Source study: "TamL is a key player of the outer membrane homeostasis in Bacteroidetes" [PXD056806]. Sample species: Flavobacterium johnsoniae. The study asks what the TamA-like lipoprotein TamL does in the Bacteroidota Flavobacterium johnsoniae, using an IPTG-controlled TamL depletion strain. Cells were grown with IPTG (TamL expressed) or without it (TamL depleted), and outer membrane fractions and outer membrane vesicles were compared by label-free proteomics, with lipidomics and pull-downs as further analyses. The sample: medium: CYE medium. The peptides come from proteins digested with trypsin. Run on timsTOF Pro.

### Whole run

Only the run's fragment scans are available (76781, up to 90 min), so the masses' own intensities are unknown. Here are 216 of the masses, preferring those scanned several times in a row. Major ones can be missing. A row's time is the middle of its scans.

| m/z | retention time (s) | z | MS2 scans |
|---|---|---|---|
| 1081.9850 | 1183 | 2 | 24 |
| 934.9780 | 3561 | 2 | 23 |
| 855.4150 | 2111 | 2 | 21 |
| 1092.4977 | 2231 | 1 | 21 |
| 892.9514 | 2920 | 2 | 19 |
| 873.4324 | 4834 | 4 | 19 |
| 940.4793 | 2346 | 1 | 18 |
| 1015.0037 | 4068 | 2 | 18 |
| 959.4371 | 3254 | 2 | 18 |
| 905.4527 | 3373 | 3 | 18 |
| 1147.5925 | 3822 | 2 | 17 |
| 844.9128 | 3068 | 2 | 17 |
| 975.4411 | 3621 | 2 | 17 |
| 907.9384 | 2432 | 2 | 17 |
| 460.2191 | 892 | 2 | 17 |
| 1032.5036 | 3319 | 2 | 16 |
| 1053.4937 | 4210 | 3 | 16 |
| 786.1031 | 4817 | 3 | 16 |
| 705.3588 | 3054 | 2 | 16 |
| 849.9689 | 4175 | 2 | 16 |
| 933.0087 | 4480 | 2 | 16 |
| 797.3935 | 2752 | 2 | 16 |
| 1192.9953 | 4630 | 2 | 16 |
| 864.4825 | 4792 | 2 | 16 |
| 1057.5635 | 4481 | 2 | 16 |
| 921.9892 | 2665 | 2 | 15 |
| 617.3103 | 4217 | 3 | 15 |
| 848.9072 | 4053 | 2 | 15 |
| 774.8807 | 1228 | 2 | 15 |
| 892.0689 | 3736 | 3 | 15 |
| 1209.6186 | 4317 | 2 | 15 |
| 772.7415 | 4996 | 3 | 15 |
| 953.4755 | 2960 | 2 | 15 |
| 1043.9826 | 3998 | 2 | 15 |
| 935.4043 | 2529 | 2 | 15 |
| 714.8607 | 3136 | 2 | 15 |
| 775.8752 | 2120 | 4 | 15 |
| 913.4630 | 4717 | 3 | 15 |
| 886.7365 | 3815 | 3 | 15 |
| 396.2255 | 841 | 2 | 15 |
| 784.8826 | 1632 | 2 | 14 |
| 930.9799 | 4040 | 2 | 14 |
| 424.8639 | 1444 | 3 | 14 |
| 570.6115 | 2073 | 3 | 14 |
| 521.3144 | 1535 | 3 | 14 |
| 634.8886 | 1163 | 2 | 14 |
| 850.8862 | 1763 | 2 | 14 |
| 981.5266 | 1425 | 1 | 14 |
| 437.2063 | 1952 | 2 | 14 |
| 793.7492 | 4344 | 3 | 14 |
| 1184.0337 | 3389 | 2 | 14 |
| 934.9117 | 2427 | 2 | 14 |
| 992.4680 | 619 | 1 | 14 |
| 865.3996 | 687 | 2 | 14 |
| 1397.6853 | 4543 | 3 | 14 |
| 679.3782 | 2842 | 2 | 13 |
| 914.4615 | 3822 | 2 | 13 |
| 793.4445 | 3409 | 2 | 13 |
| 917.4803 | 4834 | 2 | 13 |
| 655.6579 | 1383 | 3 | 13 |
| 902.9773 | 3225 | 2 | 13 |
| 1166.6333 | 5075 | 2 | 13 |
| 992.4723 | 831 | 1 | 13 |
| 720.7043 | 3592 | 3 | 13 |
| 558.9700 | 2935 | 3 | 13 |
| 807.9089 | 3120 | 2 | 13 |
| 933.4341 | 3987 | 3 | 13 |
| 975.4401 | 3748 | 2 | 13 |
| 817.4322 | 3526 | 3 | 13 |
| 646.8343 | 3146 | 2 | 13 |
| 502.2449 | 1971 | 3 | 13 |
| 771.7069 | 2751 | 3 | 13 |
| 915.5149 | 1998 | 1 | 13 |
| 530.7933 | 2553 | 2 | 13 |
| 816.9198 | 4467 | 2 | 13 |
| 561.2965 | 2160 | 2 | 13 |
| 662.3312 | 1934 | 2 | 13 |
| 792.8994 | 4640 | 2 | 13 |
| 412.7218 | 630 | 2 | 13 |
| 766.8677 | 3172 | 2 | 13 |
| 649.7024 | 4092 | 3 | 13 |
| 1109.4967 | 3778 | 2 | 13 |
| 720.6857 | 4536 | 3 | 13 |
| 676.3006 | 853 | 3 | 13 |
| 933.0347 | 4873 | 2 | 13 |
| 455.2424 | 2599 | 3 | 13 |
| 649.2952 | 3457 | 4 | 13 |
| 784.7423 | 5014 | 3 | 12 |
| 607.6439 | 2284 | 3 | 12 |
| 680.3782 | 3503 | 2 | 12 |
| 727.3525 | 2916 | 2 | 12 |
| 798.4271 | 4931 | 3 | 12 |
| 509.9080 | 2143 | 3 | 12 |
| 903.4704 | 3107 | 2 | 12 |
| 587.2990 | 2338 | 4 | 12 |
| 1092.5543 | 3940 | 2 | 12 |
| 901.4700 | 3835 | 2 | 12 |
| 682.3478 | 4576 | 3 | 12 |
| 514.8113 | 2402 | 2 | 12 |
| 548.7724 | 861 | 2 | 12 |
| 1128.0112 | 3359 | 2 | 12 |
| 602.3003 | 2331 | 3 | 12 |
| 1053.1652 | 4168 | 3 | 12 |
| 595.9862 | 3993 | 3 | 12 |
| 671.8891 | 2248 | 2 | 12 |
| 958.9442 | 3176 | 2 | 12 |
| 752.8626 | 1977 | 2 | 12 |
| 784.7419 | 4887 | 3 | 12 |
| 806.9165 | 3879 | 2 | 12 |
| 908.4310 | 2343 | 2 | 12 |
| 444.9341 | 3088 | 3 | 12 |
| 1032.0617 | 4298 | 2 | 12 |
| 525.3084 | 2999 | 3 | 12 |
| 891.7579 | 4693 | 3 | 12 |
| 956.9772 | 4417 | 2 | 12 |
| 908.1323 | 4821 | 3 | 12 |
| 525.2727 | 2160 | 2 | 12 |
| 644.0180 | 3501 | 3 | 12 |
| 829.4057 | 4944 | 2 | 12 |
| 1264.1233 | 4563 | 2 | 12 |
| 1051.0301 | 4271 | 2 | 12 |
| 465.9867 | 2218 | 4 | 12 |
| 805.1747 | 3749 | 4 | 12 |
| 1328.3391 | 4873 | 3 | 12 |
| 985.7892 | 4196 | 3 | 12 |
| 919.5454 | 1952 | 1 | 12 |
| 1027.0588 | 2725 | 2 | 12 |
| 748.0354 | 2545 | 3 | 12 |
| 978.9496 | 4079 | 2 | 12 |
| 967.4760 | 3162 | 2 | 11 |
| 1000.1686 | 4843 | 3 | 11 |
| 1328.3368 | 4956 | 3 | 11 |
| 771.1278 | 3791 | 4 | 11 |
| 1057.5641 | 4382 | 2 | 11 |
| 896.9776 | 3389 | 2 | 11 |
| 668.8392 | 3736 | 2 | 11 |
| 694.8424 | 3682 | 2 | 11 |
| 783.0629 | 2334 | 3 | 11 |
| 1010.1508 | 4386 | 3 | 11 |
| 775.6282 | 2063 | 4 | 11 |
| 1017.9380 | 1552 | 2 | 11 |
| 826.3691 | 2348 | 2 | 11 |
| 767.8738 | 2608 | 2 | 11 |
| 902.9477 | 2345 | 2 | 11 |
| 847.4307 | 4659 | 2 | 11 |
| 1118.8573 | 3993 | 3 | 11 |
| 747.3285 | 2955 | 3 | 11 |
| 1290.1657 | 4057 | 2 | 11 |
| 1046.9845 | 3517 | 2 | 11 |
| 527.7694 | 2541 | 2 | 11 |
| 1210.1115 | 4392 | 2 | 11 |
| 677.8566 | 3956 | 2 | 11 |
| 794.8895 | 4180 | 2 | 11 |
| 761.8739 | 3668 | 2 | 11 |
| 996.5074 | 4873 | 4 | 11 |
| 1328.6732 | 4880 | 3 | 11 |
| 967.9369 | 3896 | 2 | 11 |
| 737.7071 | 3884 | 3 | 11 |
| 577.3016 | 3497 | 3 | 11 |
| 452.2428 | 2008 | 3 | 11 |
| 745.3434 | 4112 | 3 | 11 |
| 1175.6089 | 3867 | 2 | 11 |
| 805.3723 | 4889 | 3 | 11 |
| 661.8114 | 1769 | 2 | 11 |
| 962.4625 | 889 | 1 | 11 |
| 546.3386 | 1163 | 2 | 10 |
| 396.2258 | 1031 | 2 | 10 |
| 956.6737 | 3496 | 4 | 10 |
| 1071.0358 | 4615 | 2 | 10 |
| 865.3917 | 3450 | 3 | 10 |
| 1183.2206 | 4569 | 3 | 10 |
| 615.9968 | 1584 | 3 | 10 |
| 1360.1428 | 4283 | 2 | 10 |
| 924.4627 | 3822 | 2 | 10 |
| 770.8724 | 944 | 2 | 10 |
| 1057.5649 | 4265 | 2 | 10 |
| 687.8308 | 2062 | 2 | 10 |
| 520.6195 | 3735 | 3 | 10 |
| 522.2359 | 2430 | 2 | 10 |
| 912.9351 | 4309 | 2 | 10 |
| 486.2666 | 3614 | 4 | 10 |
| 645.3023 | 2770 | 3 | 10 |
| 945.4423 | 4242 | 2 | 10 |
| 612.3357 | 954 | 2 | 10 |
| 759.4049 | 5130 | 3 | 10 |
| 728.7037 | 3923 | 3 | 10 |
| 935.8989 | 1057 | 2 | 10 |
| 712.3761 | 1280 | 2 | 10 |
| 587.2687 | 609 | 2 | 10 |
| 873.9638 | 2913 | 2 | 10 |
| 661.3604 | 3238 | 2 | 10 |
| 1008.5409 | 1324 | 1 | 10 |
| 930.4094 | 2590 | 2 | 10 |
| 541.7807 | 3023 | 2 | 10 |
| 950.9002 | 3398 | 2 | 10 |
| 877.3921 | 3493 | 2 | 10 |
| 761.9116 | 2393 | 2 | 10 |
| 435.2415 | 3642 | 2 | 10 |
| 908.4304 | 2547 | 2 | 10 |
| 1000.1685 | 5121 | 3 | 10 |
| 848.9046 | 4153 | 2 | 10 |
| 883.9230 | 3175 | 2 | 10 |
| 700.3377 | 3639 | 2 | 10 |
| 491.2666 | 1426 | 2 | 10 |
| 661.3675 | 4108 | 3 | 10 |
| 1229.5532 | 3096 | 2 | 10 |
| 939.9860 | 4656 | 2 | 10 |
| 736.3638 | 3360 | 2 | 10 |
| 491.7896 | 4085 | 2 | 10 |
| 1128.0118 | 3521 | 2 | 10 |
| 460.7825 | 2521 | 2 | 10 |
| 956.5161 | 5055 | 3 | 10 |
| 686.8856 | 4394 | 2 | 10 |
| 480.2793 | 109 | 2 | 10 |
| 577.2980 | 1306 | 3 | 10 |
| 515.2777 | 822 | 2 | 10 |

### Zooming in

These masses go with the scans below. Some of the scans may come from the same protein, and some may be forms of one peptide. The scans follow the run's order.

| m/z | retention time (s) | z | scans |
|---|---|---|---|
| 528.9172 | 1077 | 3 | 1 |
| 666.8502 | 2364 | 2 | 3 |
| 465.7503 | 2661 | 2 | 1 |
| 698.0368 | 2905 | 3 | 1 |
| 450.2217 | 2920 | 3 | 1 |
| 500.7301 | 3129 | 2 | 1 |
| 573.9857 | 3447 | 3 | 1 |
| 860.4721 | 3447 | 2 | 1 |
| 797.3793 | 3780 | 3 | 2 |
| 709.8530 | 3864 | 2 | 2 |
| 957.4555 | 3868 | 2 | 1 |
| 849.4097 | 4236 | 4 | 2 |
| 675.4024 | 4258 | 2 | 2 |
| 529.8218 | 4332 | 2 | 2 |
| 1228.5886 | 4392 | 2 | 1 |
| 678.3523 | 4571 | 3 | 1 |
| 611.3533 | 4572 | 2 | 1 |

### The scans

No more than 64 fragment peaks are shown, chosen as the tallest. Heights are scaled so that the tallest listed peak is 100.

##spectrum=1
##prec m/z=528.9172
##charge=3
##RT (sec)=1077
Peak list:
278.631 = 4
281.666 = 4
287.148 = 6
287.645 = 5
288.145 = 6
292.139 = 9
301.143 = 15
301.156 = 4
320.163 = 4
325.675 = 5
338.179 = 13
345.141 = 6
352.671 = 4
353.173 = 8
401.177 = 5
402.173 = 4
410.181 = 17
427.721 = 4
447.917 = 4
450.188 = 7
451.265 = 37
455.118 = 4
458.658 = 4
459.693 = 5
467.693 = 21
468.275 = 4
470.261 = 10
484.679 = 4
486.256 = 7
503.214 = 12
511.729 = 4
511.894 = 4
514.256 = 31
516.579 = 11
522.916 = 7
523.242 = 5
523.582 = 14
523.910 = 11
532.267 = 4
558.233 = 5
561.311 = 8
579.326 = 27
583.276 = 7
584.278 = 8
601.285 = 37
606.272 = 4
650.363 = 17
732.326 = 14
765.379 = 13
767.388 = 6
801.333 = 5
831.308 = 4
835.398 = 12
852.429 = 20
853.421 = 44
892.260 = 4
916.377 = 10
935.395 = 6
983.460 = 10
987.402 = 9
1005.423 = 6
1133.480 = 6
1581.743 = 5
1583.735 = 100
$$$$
Suggested sequence: unidentified
Several fragments fit a peptide of similar m/z: YRGHSMSDAQLYR, 3+, precursor 528.59. Ions: 451.265 is y3+, 579.326 is y4+, 601.285 is b5+, 650.363 is y5+, 732.326 is b6+, 983.460 is y8+, 1005.423 is b9+, 1133.480 is b10+

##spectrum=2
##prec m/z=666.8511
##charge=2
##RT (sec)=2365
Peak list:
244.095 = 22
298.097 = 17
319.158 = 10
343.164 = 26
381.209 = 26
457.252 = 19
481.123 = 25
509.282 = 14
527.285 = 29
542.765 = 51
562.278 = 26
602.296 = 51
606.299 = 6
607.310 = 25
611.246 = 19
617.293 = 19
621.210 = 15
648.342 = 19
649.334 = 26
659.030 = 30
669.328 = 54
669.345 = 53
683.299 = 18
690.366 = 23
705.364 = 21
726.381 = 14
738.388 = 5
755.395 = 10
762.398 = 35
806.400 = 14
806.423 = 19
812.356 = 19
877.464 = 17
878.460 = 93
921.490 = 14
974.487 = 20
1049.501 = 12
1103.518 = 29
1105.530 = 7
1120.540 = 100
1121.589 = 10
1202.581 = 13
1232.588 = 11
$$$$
Suggested sequence: IVENATVC(+57.02)GLTR (90%)
Annotated peaks: 606.299 is y5+, 705.364 is y6+, 806.423 is y7+, 877.464 is y8+, 1120.540 is y10+, 527.285 is b5+, 974.487 is y9-NH3+, 1103.518 is y10-NH3+, 1202.581 is y11-NH3+, 343.164 is int(VEN)

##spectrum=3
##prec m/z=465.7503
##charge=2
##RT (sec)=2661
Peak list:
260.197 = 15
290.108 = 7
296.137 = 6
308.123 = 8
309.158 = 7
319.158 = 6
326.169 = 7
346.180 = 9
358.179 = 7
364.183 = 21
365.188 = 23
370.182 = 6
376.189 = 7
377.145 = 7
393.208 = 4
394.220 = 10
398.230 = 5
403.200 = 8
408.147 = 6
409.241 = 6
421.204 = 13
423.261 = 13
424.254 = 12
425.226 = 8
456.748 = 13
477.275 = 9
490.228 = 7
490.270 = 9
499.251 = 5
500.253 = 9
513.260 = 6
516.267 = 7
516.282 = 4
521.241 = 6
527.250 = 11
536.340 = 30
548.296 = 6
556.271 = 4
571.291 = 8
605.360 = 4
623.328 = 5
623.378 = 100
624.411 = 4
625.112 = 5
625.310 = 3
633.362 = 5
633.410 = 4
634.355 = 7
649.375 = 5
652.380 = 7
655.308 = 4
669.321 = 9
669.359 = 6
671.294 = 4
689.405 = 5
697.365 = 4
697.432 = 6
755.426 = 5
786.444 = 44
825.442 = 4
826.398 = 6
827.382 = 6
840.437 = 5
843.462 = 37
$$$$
Suggested sequence: SGYSLYIK (99%)
Annotated peaks: 260.197 is y2+, 423.261 is y3+, 536.340 is y4+, 623.378 is y5+, 786.444 is y6+, 843.462 is y7+, 308.123 is b3+, 671.294 is b6+, 605.360 is y5-H2O+, 825.442 is y7-H2O+, 377.145 is b4-H2O+, 490.228 is b5-H2O+, 456.748 is parent-H2O++, 527.250 is int(YSLY)

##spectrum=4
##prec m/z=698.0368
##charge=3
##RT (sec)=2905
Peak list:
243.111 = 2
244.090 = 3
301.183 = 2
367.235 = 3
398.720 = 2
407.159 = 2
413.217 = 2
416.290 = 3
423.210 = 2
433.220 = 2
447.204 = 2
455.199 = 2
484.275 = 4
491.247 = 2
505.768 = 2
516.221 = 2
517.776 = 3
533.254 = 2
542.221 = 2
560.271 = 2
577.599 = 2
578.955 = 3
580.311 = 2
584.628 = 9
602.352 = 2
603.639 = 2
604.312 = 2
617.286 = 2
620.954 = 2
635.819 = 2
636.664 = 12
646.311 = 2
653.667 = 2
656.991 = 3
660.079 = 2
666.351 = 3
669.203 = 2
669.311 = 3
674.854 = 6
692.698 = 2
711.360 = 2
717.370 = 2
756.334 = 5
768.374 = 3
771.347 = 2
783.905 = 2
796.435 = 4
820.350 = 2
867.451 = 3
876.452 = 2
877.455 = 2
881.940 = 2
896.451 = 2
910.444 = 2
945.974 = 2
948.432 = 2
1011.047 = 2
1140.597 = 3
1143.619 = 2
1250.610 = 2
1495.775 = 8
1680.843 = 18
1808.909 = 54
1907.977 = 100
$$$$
Suggested sequence: AIVGANAFAHSSGIHQDGVIK (99%)
Annotated peaks: 416.290 is y4+, 796.435 is y7+, 398.720 is y7++, 1140.597 is y11+, 674.854 is y13++, 1495.775 is y14+, 783.905 is y15++, 1680.843 is y16+, 876.452 is y17++, 1808.909 is y18+, 603.639 is y18+++, 1907.977 is y19+, 636.664 is y19+++, 1011.047 is y20++, 717.370 is b15++, 666.351 is y13-NH3++, 867.451 is y17-H2O++, 896.451 is y18-NH3++, 945.974 is y19-NH3++, 580.311 is b7-NH3+, 243.111 is int(GAN)

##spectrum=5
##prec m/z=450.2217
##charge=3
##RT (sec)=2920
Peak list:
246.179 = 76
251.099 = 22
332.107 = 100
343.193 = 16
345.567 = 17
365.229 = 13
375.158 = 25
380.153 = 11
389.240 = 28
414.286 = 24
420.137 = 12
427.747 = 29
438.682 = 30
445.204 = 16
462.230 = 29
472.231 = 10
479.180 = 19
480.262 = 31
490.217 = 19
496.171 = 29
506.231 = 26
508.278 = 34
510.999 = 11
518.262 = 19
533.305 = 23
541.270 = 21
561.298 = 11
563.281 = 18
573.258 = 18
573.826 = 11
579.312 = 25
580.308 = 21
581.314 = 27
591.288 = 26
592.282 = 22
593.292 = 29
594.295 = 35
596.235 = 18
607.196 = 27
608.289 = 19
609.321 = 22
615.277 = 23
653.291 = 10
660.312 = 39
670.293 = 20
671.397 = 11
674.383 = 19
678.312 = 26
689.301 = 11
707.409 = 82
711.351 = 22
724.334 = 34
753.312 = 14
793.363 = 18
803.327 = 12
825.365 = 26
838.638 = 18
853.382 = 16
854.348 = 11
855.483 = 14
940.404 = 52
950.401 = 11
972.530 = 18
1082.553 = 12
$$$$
Suggested sequence: YSEDFKAFDVK (99%)
Annotated peaks: 246.179 is y2+, 508.278 is y4+, 579.312 is y5+, 707.409 is y6+, 427.747 is y7++, 593.292 is y10++, 251.099 is b2+, 380.153 is b3+, 343.193 is y3-H2O+, 561.298 is y5-H2O+, 541.270 is y9-NH3++, 753.312 is b6-NH3+, 332.107 is int(SED), 479.180 is int(SEDF)

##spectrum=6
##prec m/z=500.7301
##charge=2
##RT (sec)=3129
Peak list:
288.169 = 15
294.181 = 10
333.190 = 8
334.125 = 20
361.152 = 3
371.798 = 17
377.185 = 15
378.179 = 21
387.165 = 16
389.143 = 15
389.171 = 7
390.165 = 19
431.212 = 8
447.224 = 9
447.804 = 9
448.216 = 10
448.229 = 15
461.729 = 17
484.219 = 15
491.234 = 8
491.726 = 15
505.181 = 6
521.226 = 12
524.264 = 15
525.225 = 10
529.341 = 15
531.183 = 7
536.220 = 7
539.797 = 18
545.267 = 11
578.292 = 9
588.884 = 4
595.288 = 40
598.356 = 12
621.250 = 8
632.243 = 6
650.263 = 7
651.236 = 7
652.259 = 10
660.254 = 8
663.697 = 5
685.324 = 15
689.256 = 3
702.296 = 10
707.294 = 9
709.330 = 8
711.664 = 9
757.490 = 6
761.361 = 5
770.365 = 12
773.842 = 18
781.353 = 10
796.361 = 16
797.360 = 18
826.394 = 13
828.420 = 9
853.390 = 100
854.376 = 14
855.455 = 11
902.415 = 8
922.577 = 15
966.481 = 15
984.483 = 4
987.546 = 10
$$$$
Suggested sequence: FGSNFDWK (99%)
Annotated peaks: 333.190 is y2+, 448.216 is y3+, 595.288 is y4+, 709.330 is y5+, 796.361 is y6+, 853.390 is y7+, 390.165 is y6-NH3++, 389.143 is b4-NH3+, 536.220 is b5-NH3+, 650.263 is b6-H2O+, 651.236 is b6-NH3+, 491.726 is parent-H2O++

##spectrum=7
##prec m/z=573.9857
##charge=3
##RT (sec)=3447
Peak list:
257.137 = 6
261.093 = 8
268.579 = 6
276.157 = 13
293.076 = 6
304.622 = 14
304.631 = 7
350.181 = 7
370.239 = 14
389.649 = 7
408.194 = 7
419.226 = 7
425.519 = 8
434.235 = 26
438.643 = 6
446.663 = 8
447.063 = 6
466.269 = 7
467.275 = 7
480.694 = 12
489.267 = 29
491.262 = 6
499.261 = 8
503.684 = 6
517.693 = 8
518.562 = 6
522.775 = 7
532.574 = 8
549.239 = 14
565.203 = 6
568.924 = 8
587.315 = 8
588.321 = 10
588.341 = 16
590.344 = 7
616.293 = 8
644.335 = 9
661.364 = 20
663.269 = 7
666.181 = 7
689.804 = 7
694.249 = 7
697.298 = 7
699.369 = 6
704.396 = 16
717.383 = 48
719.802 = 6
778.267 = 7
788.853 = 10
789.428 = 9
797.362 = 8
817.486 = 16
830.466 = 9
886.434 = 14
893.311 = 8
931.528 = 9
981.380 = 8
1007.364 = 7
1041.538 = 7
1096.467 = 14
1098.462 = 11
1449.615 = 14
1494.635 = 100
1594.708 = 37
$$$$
Suggested sequence: VKVYDVLNQNLSATR (90%)
Annotated peaks: 434.235 is y4+, 661.364 is y6+, 789.428 is y7+, 704.396 is b6+, 817.486 is b7+, 931.528 is b8+, 466.269 is b8++, 587.315 is b10++, 644.335 is y6-NH3+, 886.434 is y8-NH3+

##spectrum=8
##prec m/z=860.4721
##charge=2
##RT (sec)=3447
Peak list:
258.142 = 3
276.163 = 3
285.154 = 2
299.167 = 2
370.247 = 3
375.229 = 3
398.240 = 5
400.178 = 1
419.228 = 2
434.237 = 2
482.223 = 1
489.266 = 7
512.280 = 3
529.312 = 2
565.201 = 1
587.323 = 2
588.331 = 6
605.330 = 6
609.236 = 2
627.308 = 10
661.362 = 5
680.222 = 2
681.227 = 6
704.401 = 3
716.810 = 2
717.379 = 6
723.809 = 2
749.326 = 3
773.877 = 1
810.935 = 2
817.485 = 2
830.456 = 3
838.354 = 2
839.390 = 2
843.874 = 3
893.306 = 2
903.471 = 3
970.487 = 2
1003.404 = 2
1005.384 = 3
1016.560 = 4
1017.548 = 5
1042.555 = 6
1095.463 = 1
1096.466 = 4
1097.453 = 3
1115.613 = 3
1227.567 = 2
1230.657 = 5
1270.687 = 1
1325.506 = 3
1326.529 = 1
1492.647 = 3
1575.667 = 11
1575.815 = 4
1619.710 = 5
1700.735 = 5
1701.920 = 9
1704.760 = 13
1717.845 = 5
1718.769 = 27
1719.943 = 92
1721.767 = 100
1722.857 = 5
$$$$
The same neutral mass as scan 7, in a different charge state and at about the same time. Shared peaks include that scan's b6+, b7+, b10++, y4+ and y6+.
Suggested sequence: VKVYDVLNQNLSATR (90%)
Annotated peaks: 276.163 is y2+, 434.237 is y4+, 661.362 is y6+, 903.471 is y8+, 1016.560 is y9+, 1115.613 is y10+, 1230.657 is y11+, 810.935 is y14++, 605.330 is b5+, 704.401 is b6+, 817.485 is b7+, 587.323 is b10++, 529.312 is y5-H2O+, 1042.555 is b9-NH3+, 1719.943 is parent+

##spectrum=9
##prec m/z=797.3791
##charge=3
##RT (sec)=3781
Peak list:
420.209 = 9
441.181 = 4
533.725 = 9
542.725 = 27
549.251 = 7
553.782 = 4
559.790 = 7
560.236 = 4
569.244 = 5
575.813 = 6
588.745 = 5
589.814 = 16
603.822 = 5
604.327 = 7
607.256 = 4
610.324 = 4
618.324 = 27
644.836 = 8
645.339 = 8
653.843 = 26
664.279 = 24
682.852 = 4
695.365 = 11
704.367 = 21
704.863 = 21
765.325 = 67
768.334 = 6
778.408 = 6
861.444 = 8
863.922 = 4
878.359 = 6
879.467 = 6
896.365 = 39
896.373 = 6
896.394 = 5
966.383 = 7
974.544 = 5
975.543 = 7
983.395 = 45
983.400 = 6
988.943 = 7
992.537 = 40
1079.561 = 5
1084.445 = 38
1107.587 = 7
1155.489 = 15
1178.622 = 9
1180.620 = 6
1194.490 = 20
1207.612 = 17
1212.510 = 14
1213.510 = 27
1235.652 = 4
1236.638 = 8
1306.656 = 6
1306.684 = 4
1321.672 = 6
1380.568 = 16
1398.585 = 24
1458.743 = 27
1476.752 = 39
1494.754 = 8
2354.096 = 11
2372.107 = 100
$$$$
Suggested sequence: VTITHPETLWGATSMTDEDASK (99%)
Annotated peaks: 420.209 is y4+, 549.251 is y5+, 664.279 is y6+, 765.325 is y7+, 896.365 is y8+, 983.400 is y9+, 1084.445 is y10+, 542.725 is y10++, 1155.489 is y11+, 1212.510 is y12+, 1398.585 is y13+, 778.408 is b7+, 992.537 is b9+, 1178.622 is b10+, 589.814 is b10++, 1235.652 is b11+, 618.324 is b11++, 1306.684 is b12+, 653.843 is b12++, 704.367 is b13++, 1494.754 is b14+, 863.922 is b16++, 878.359 is y8-H2O+, 533.725 is y10-H2O++, 569.244 is y11-H2O++, 1194.490 is y12-H2O+, 1380.568 is y13-H2O+, 861.444 is b8-H2O+, 644.836 is b12-H2O++, 695.365 is b13-H2O++, 1476.752 is b14-H2O+, 645.339 is b12-H2O++ isotope, 704.863 is b13++ isotope

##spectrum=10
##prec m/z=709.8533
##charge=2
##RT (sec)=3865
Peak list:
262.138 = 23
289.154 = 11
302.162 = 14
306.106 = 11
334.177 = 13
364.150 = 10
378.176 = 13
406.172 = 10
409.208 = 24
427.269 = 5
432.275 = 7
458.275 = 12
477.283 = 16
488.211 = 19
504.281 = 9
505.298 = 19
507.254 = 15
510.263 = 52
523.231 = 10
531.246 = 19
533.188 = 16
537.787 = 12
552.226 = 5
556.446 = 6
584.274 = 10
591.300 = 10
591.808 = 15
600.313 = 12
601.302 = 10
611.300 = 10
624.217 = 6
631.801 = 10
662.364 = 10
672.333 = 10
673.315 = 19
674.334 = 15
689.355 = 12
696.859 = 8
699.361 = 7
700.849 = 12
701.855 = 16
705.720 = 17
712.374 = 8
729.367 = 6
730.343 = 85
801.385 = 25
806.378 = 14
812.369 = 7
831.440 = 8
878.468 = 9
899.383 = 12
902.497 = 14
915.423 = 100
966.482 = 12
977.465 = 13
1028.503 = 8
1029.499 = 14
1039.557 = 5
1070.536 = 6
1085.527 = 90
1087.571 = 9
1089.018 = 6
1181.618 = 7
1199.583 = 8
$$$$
Suggested sequence: YGLGLNAGYTFDK (99%)
Annotated peaks: 262.138 is y2+, 409.208 is y3+, 510.263 is y4+, 673.315 is y5+, 730.343 is y6+, 801.385 is y7+, 915.423 is y8+, 1028.503 is y9+, 1085.527 is y10+, 334.177 is b3+, 504.281 is b5+, 689.355 is b7+, 591.300 is y11-NH3++, 600.313 is b6-H2O+, 601.302 is b6-NH3+, 672.333 is b7-NH3+, 729.367 is b8-NH3+, 700.849 is parent-H2O++, 364.150 is int(TFD), 406.172 is int(NAGY)

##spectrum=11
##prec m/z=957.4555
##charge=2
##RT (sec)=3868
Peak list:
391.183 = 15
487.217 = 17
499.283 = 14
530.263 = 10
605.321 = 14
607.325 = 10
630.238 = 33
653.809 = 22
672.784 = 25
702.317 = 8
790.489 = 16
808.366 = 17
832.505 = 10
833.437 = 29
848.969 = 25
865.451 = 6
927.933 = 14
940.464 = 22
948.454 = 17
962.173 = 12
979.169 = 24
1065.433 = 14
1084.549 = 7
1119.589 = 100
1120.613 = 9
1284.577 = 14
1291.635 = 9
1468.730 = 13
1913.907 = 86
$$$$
Suggested sequence: QESTSDFSSINITIDEK (90%)
Annotated peaks: 391.183 is y3+, 605.321 is y5+, 1119.589 is y10+, 1468.730 is y13+, 630.238 is b6-H2O+, 1065.433 is b10-NH3+, 948.454 is parent-H2O++, 1913.907 is parent+

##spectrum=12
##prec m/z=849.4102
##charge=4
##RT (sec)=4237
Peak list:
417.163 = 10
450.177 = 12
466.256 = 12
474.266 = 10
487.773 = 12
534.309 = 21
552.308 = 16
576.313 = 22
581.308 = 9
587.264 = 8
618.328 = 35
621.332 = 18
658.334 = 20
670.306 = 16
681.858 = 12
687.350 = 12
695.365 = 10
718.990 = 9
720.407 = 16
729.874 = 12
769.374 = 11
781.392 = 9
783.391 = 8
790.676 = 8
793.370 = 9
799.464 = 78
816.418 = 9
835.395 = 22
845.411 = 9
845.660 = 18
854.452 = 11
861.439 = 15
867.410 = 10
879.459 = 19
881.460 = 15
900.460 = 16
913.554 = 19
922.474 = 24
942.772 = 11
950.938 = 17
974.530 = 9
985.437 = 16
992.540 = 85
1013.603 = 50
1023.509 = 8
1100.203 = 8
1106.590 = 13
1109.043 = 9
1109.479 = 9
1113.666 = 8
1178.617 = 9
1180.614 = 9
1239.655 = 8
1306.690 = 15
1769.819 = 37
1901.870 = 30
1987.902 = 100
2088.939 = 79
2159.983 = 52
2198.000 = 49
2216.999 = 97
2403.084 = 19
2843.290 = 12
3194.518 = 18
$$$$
Compared with scan 9, the neutral mass is about 1004.50 Da heavier. Shared peaks include that scan's b9+, b10+, b11++ and b12+. Moved by the same mass: that scan's y7+ to 1769.819 (y16+ here), y9+ to 1987.902 (y18+ here), y10+ to 2088.939 (y19+ here), y11+ to 2159.983 (y20+ here), y12+ to 2216.999 (y21+ here).
Suggested sequence: VTITHPETLWGATSMTDEDASKTSDVFTTPR (99%)
Annotated peaks: 474.266 is y4+, 621.332 is y5+, 720.407 is y6+, 922.474 is y8+, 1023.509 is y9+, 576.313 is y10++, 1769.819 is y16+, 950.938 is y17++, 1987.902 is y18+, 2088.939 is y19+, 2159.983 is y20+, 2216.999 is y21+, 2403.084 is y22+, 2843.290 is y26+, 3194.518 is y29+, 552.308 is b5+, 879.459 is b8+, 992.540 is b9+, 1178.617 is b10+, 618.328 is b11++, 1306.690 is b12+, 985.437 is y18-H2O++, 534.309 is b5-H2O+, 861.439 is b8-H2O+, 974.530 is b9-H2O+, 487.773 is b9-H2O++, 695.365 is b13-H2O++

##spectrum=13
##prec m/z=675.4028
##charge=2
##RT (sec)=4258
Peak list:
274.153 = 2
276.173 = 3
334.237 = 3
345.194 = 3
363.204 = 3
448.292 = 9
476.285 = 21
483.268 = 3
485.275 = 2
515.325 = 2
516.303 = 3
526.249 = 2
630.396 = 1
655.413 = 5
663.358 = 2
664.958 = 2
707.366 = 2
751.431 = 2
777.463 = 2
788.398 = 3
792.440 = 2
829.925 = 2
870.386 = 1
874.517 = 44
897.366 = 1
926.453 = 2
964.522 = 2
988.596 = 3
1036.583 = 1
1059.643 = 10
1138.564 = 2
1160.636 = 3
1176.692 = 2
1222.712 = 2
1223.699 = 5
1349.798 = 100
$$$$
Suggested sequence: KYALPFATAVLR (90%)
Annotated peaks: 630.396 is y6+, 777.463 is y7+, 874.517 is y8+, 363.204 is b3+, 476.285 is b4+, 274.153 is b2-H2O+, 345.194 is b3-H2O+, 448.292 is a4+, 1349.798 is parent+

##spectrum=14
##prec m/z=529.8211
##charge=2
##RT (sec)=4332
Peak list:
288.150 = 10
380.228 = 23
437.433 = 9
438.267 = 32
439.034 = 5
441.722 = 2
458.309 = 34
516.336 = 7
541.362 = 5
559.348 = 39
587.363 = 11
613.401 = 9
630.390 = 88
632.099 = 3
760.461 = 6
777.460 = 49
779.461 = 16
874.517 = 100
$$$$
Against scan 13, this peptide measures about 291.16 Da lighter. Shared peaks include scan 13's y6+, y7+ and y8+.
Suggested sequence: ALPFATAVLR (99%)
Annotated peaks: 458.309 is y4+, 559.348 is y5+, 630.390 is y6+, 777.460 is y7+, 874.517 is y8+, 380.228 is y7-H2O++

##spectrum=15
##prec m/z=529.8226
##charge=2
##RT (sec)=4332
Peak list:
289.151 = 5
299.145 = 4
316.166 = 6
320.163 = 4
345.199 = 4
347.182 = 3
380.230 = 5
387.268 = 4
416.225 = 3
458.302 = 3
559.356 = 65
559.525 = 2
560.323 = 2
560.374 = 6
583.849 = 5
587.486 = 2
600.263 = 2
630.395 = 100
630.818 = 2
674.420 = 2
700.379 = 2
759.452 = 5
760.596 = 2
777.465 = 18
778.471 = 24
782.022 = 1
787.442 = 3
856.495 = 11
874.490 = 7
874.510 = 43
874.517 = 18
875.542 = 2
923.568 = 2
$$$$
The same precursor as scan 14 and at about the same time. Shared peaks include that scan's y4+, y5+, y6+, y7+ and y8+.
Suggested sequence: ALPFATAVLR (99%)
Annotated peaks: 387.268 is y3+, 458.302 is y4+, 559.356 is y5+, 630.395 is y6+, 777.465 is y7+, 874.517 is y8+, 759.452 is y7-H2O+, 380.230 is y7-H2O++, 856.495 is y8-H2O+, 316.166 is int(PFA), 320.163 is int(FAT)

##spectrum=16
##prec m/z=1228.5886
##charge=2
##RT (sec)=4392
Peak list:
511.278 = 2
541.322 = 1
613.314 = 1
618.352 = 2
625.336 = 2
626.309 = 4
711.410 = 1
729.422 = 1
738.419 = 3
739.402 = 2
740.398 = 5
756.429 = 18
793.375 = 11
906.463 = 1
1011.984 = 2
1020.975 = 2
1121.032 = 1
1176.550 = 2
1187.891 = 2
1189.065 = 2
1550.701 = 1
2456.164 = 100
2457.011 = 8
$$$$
Suggested sequence: SGATVLNIPDTTGYC(+57.02)LPEEYGAK (60%); or something unlisted (40%)
Annotated peaks: 793.375 is y7+, 906.463 is y8+, 1020.975 is y18++, 1121.032 is y20++, 756.429 is b8+, 1550.701 is b15+, 1011.984 is y18-H2O++, 1176.550 is y22-NH3++, 511.278 is b6-H2O+, 625.336 is b7-H2O+, 626.309 is b7-NH3+, 738.419 is b8-H2O+, 739.402 is b8-NH3+, 2456.164 is parent+

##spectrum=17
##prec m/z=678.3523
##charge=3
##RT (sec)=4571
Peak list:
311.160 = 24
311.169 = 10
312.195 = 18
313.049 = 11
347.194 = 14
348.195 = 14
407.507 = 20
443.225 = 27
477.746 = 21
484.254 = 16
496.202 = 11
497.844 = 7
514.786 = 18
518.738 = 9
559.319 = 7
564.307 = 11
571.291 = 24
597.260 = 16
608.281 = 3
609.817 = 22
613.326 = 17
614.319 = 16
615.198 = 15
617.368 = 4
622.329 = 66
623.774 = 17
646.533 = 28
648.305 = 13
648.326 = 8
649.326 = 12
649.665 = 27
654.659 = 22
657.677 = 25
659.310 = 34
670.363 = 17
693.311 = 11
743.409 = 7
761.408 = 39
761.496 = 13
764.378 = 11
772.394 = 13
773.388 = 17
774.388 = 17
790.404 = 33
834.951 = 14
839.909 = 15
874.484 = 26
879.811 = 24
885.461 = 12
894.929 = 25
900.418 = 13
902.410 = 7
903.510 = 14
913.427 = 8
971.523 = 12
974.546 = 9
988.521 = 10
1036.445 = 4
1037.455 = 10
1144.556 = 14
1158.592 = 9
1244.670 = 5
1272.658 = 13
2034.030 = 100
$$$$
Suggested sequence: SNQLSFLPTGNIITEAEAK (90%)
Annotated peaks: 347.194 is y3+, 648.326 is y6+, 761.408 is y7+, 874.484 is y8+, 622.329 is y12++, 443.225 is b4+, 790.404 is b7+, 988.521 is b9+, 1272.658 is b12+, 971.523 is y9-NH3+, 613.326 is y12-H2O++, 670.363 is y13-NH3++, 743.409 is y14-H2O++, 659.310 is b6-H2O+, 772.394 is b7-H2O+, 773.388 is b7-NH3+, 1244.670 is a12+, 312.195 is int(LPT), 348.195 is int(LSF)

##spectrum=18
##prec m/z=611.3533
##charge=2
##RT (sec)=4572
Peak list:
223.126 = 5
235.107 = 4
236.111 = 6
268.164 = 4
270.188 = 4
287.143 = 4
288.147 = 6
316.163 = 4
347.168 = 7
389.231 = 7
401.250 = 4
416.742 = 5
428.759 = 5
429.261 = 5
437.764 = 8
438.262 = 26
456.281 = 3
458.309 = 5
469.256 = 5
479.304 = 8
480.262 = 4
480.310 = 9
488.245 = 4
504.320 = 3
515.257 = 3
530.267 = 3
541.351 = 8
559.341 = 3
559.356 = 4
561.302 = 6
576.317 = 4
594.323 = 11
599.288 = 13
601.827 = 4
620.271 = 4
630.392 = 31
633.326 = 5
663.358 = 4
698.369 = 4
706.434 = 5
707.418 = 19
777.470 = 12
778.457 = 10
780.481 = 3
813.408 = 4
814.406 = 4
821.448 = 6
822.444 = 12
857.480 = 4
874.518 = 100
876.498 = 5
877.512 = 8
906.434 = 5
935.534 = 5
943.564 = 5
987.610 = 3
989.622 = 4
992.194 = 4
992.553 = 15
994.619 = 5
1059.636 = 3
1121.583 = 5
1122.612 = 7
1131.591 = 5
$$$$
Compared with scan 13, this peptide measures about 128.10 Da lighter. The peaks in common include scan 13's y6+, y7+ and y8+. Shifted by that mass: scan 13's b3+ to 235.107 (b2+ here).
Suggested sequence: YALPFATAVLR (99%)
Annotated peaks: 458.309 is y4+, 559.356 is y5+, 630.392 is y6+, 777.470 is y7+, 389.231 is y7++, 874.518 is y8+, 437.764 is y8++, 987.610 is y9+, 235.107 is b2+, 663.358 is b6+, 541.351 is y5-H2O+, 857.480 is y8-NH3+, 428.759 is y8-H2O++, 429.261 is y8-H2O++ isotope

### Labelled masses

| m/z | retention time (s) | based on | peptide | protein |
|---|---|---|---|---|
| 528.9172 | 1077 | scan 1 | unassigned | - |
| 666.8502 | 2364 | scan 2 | IVENATVC(+57.02)GLTR | 2-isopropylmalate synthase (A0A1M5ST16) |
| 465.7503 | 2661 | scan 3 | SGYSLYIK | Outer membrane receptor proteins, mostly Fe transport (A0A1M5UEQ7) |
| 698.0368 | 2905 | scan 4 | AIVGANAFAHSSGIHQDGVIK | 2-isopropylmalate synthase (A0A1M5ST16) |
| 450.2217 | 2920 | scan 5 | YSEDFKAFDVK | Peptidase family M61 domain protein (A5FHC7) |
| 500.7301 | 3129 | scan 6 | FGSNFDWK | Outer membrane receptor proteins, mostly Fe transport (A0A1M5UEQ7) |
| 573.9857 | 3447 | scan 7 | VKVYDVLNQNLSATR | Outer membrane receptor proteins, mostly Fe transport (A0A1M5UEQ7) |
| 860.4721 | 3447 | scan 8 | VKVYDVLNQNLSATR | Outer membrane receptor proteins, mostly Fe transport (A0A1M5UEQ7) |
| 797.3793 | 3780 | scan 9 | VTITHPETLWGATSMTDEDASK | Peptidase family M61 domain protein (A5FHC7) |
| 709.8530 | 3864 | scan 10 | YGLGLNAGYTFDK | Outer membrane receptor proteins, mostly Fe transport (A0A1M5UEQ7) |
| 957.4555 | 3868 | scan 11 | QESTSDFSSINITIDEK | Outer membrane receptor proteins, mostly Fe transport (A0A1M5UEQ7) |
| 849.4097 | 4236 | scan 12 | VTITHPETLWGATSMTDEDASKTSDVFTTPR | Peptidase family M61 domain protein (A5FHC7) |
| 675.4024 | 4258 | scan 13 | KYALPFATAVLR | Outer membrane receptor proteins, mostly Fe transport (A0A1M5UEQ7) |
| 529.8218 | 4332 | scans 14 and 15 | ALPFATAVLR | Outer membrane receptor proteins, mostly Fe transport (A0A1M5UEQ7) |
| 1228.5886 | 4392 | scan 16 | SGATVLNIPDTTGYC(+57.02)LPEEYGAK (uncertain) | 2-isopropylmalate synthase (A0A1M5ST16), if the peptide is right |
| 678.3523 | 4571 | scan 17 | SNQLSFLPTGNIITEAEAK | Outer membrane receptor proteins, mostly Fe transport (A0A1M5UEQ7) |
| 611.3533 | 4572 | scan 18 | YALPFATAVLR | Outer membrane receptor proteins, mostly Fe transport (A0A1M5UEQ7) |

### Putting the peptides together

- Scans 2 and 4: 2 peptides of 2-isopropylmalate synthase (SAMN05444388_110121, A0A1M5ST16). These scans cover residues 65-76 and 286-306 of its 391 residues. Scan 16 may belong here too.
- Scans 3, 6, 7, 8, 10, 11, 13, 14, 15, 17 and 18: 9 peptides of Outer membrane receptor proteins, mostly Fe transport (SAMN05444388_113112, A0A1M5UEQ7). These scans cover residues 218-234, 350-368, 518-525, 603-614, 679-686, 738-750 and 863-877 of its 920 residues.
- Scans 5, 9 and 12: 3 peptides of Peptidase family M61 domain protein (Fjoh_2360, A5FHC7). These scans cover residues 77-87 and 168-198 of its 617 residues.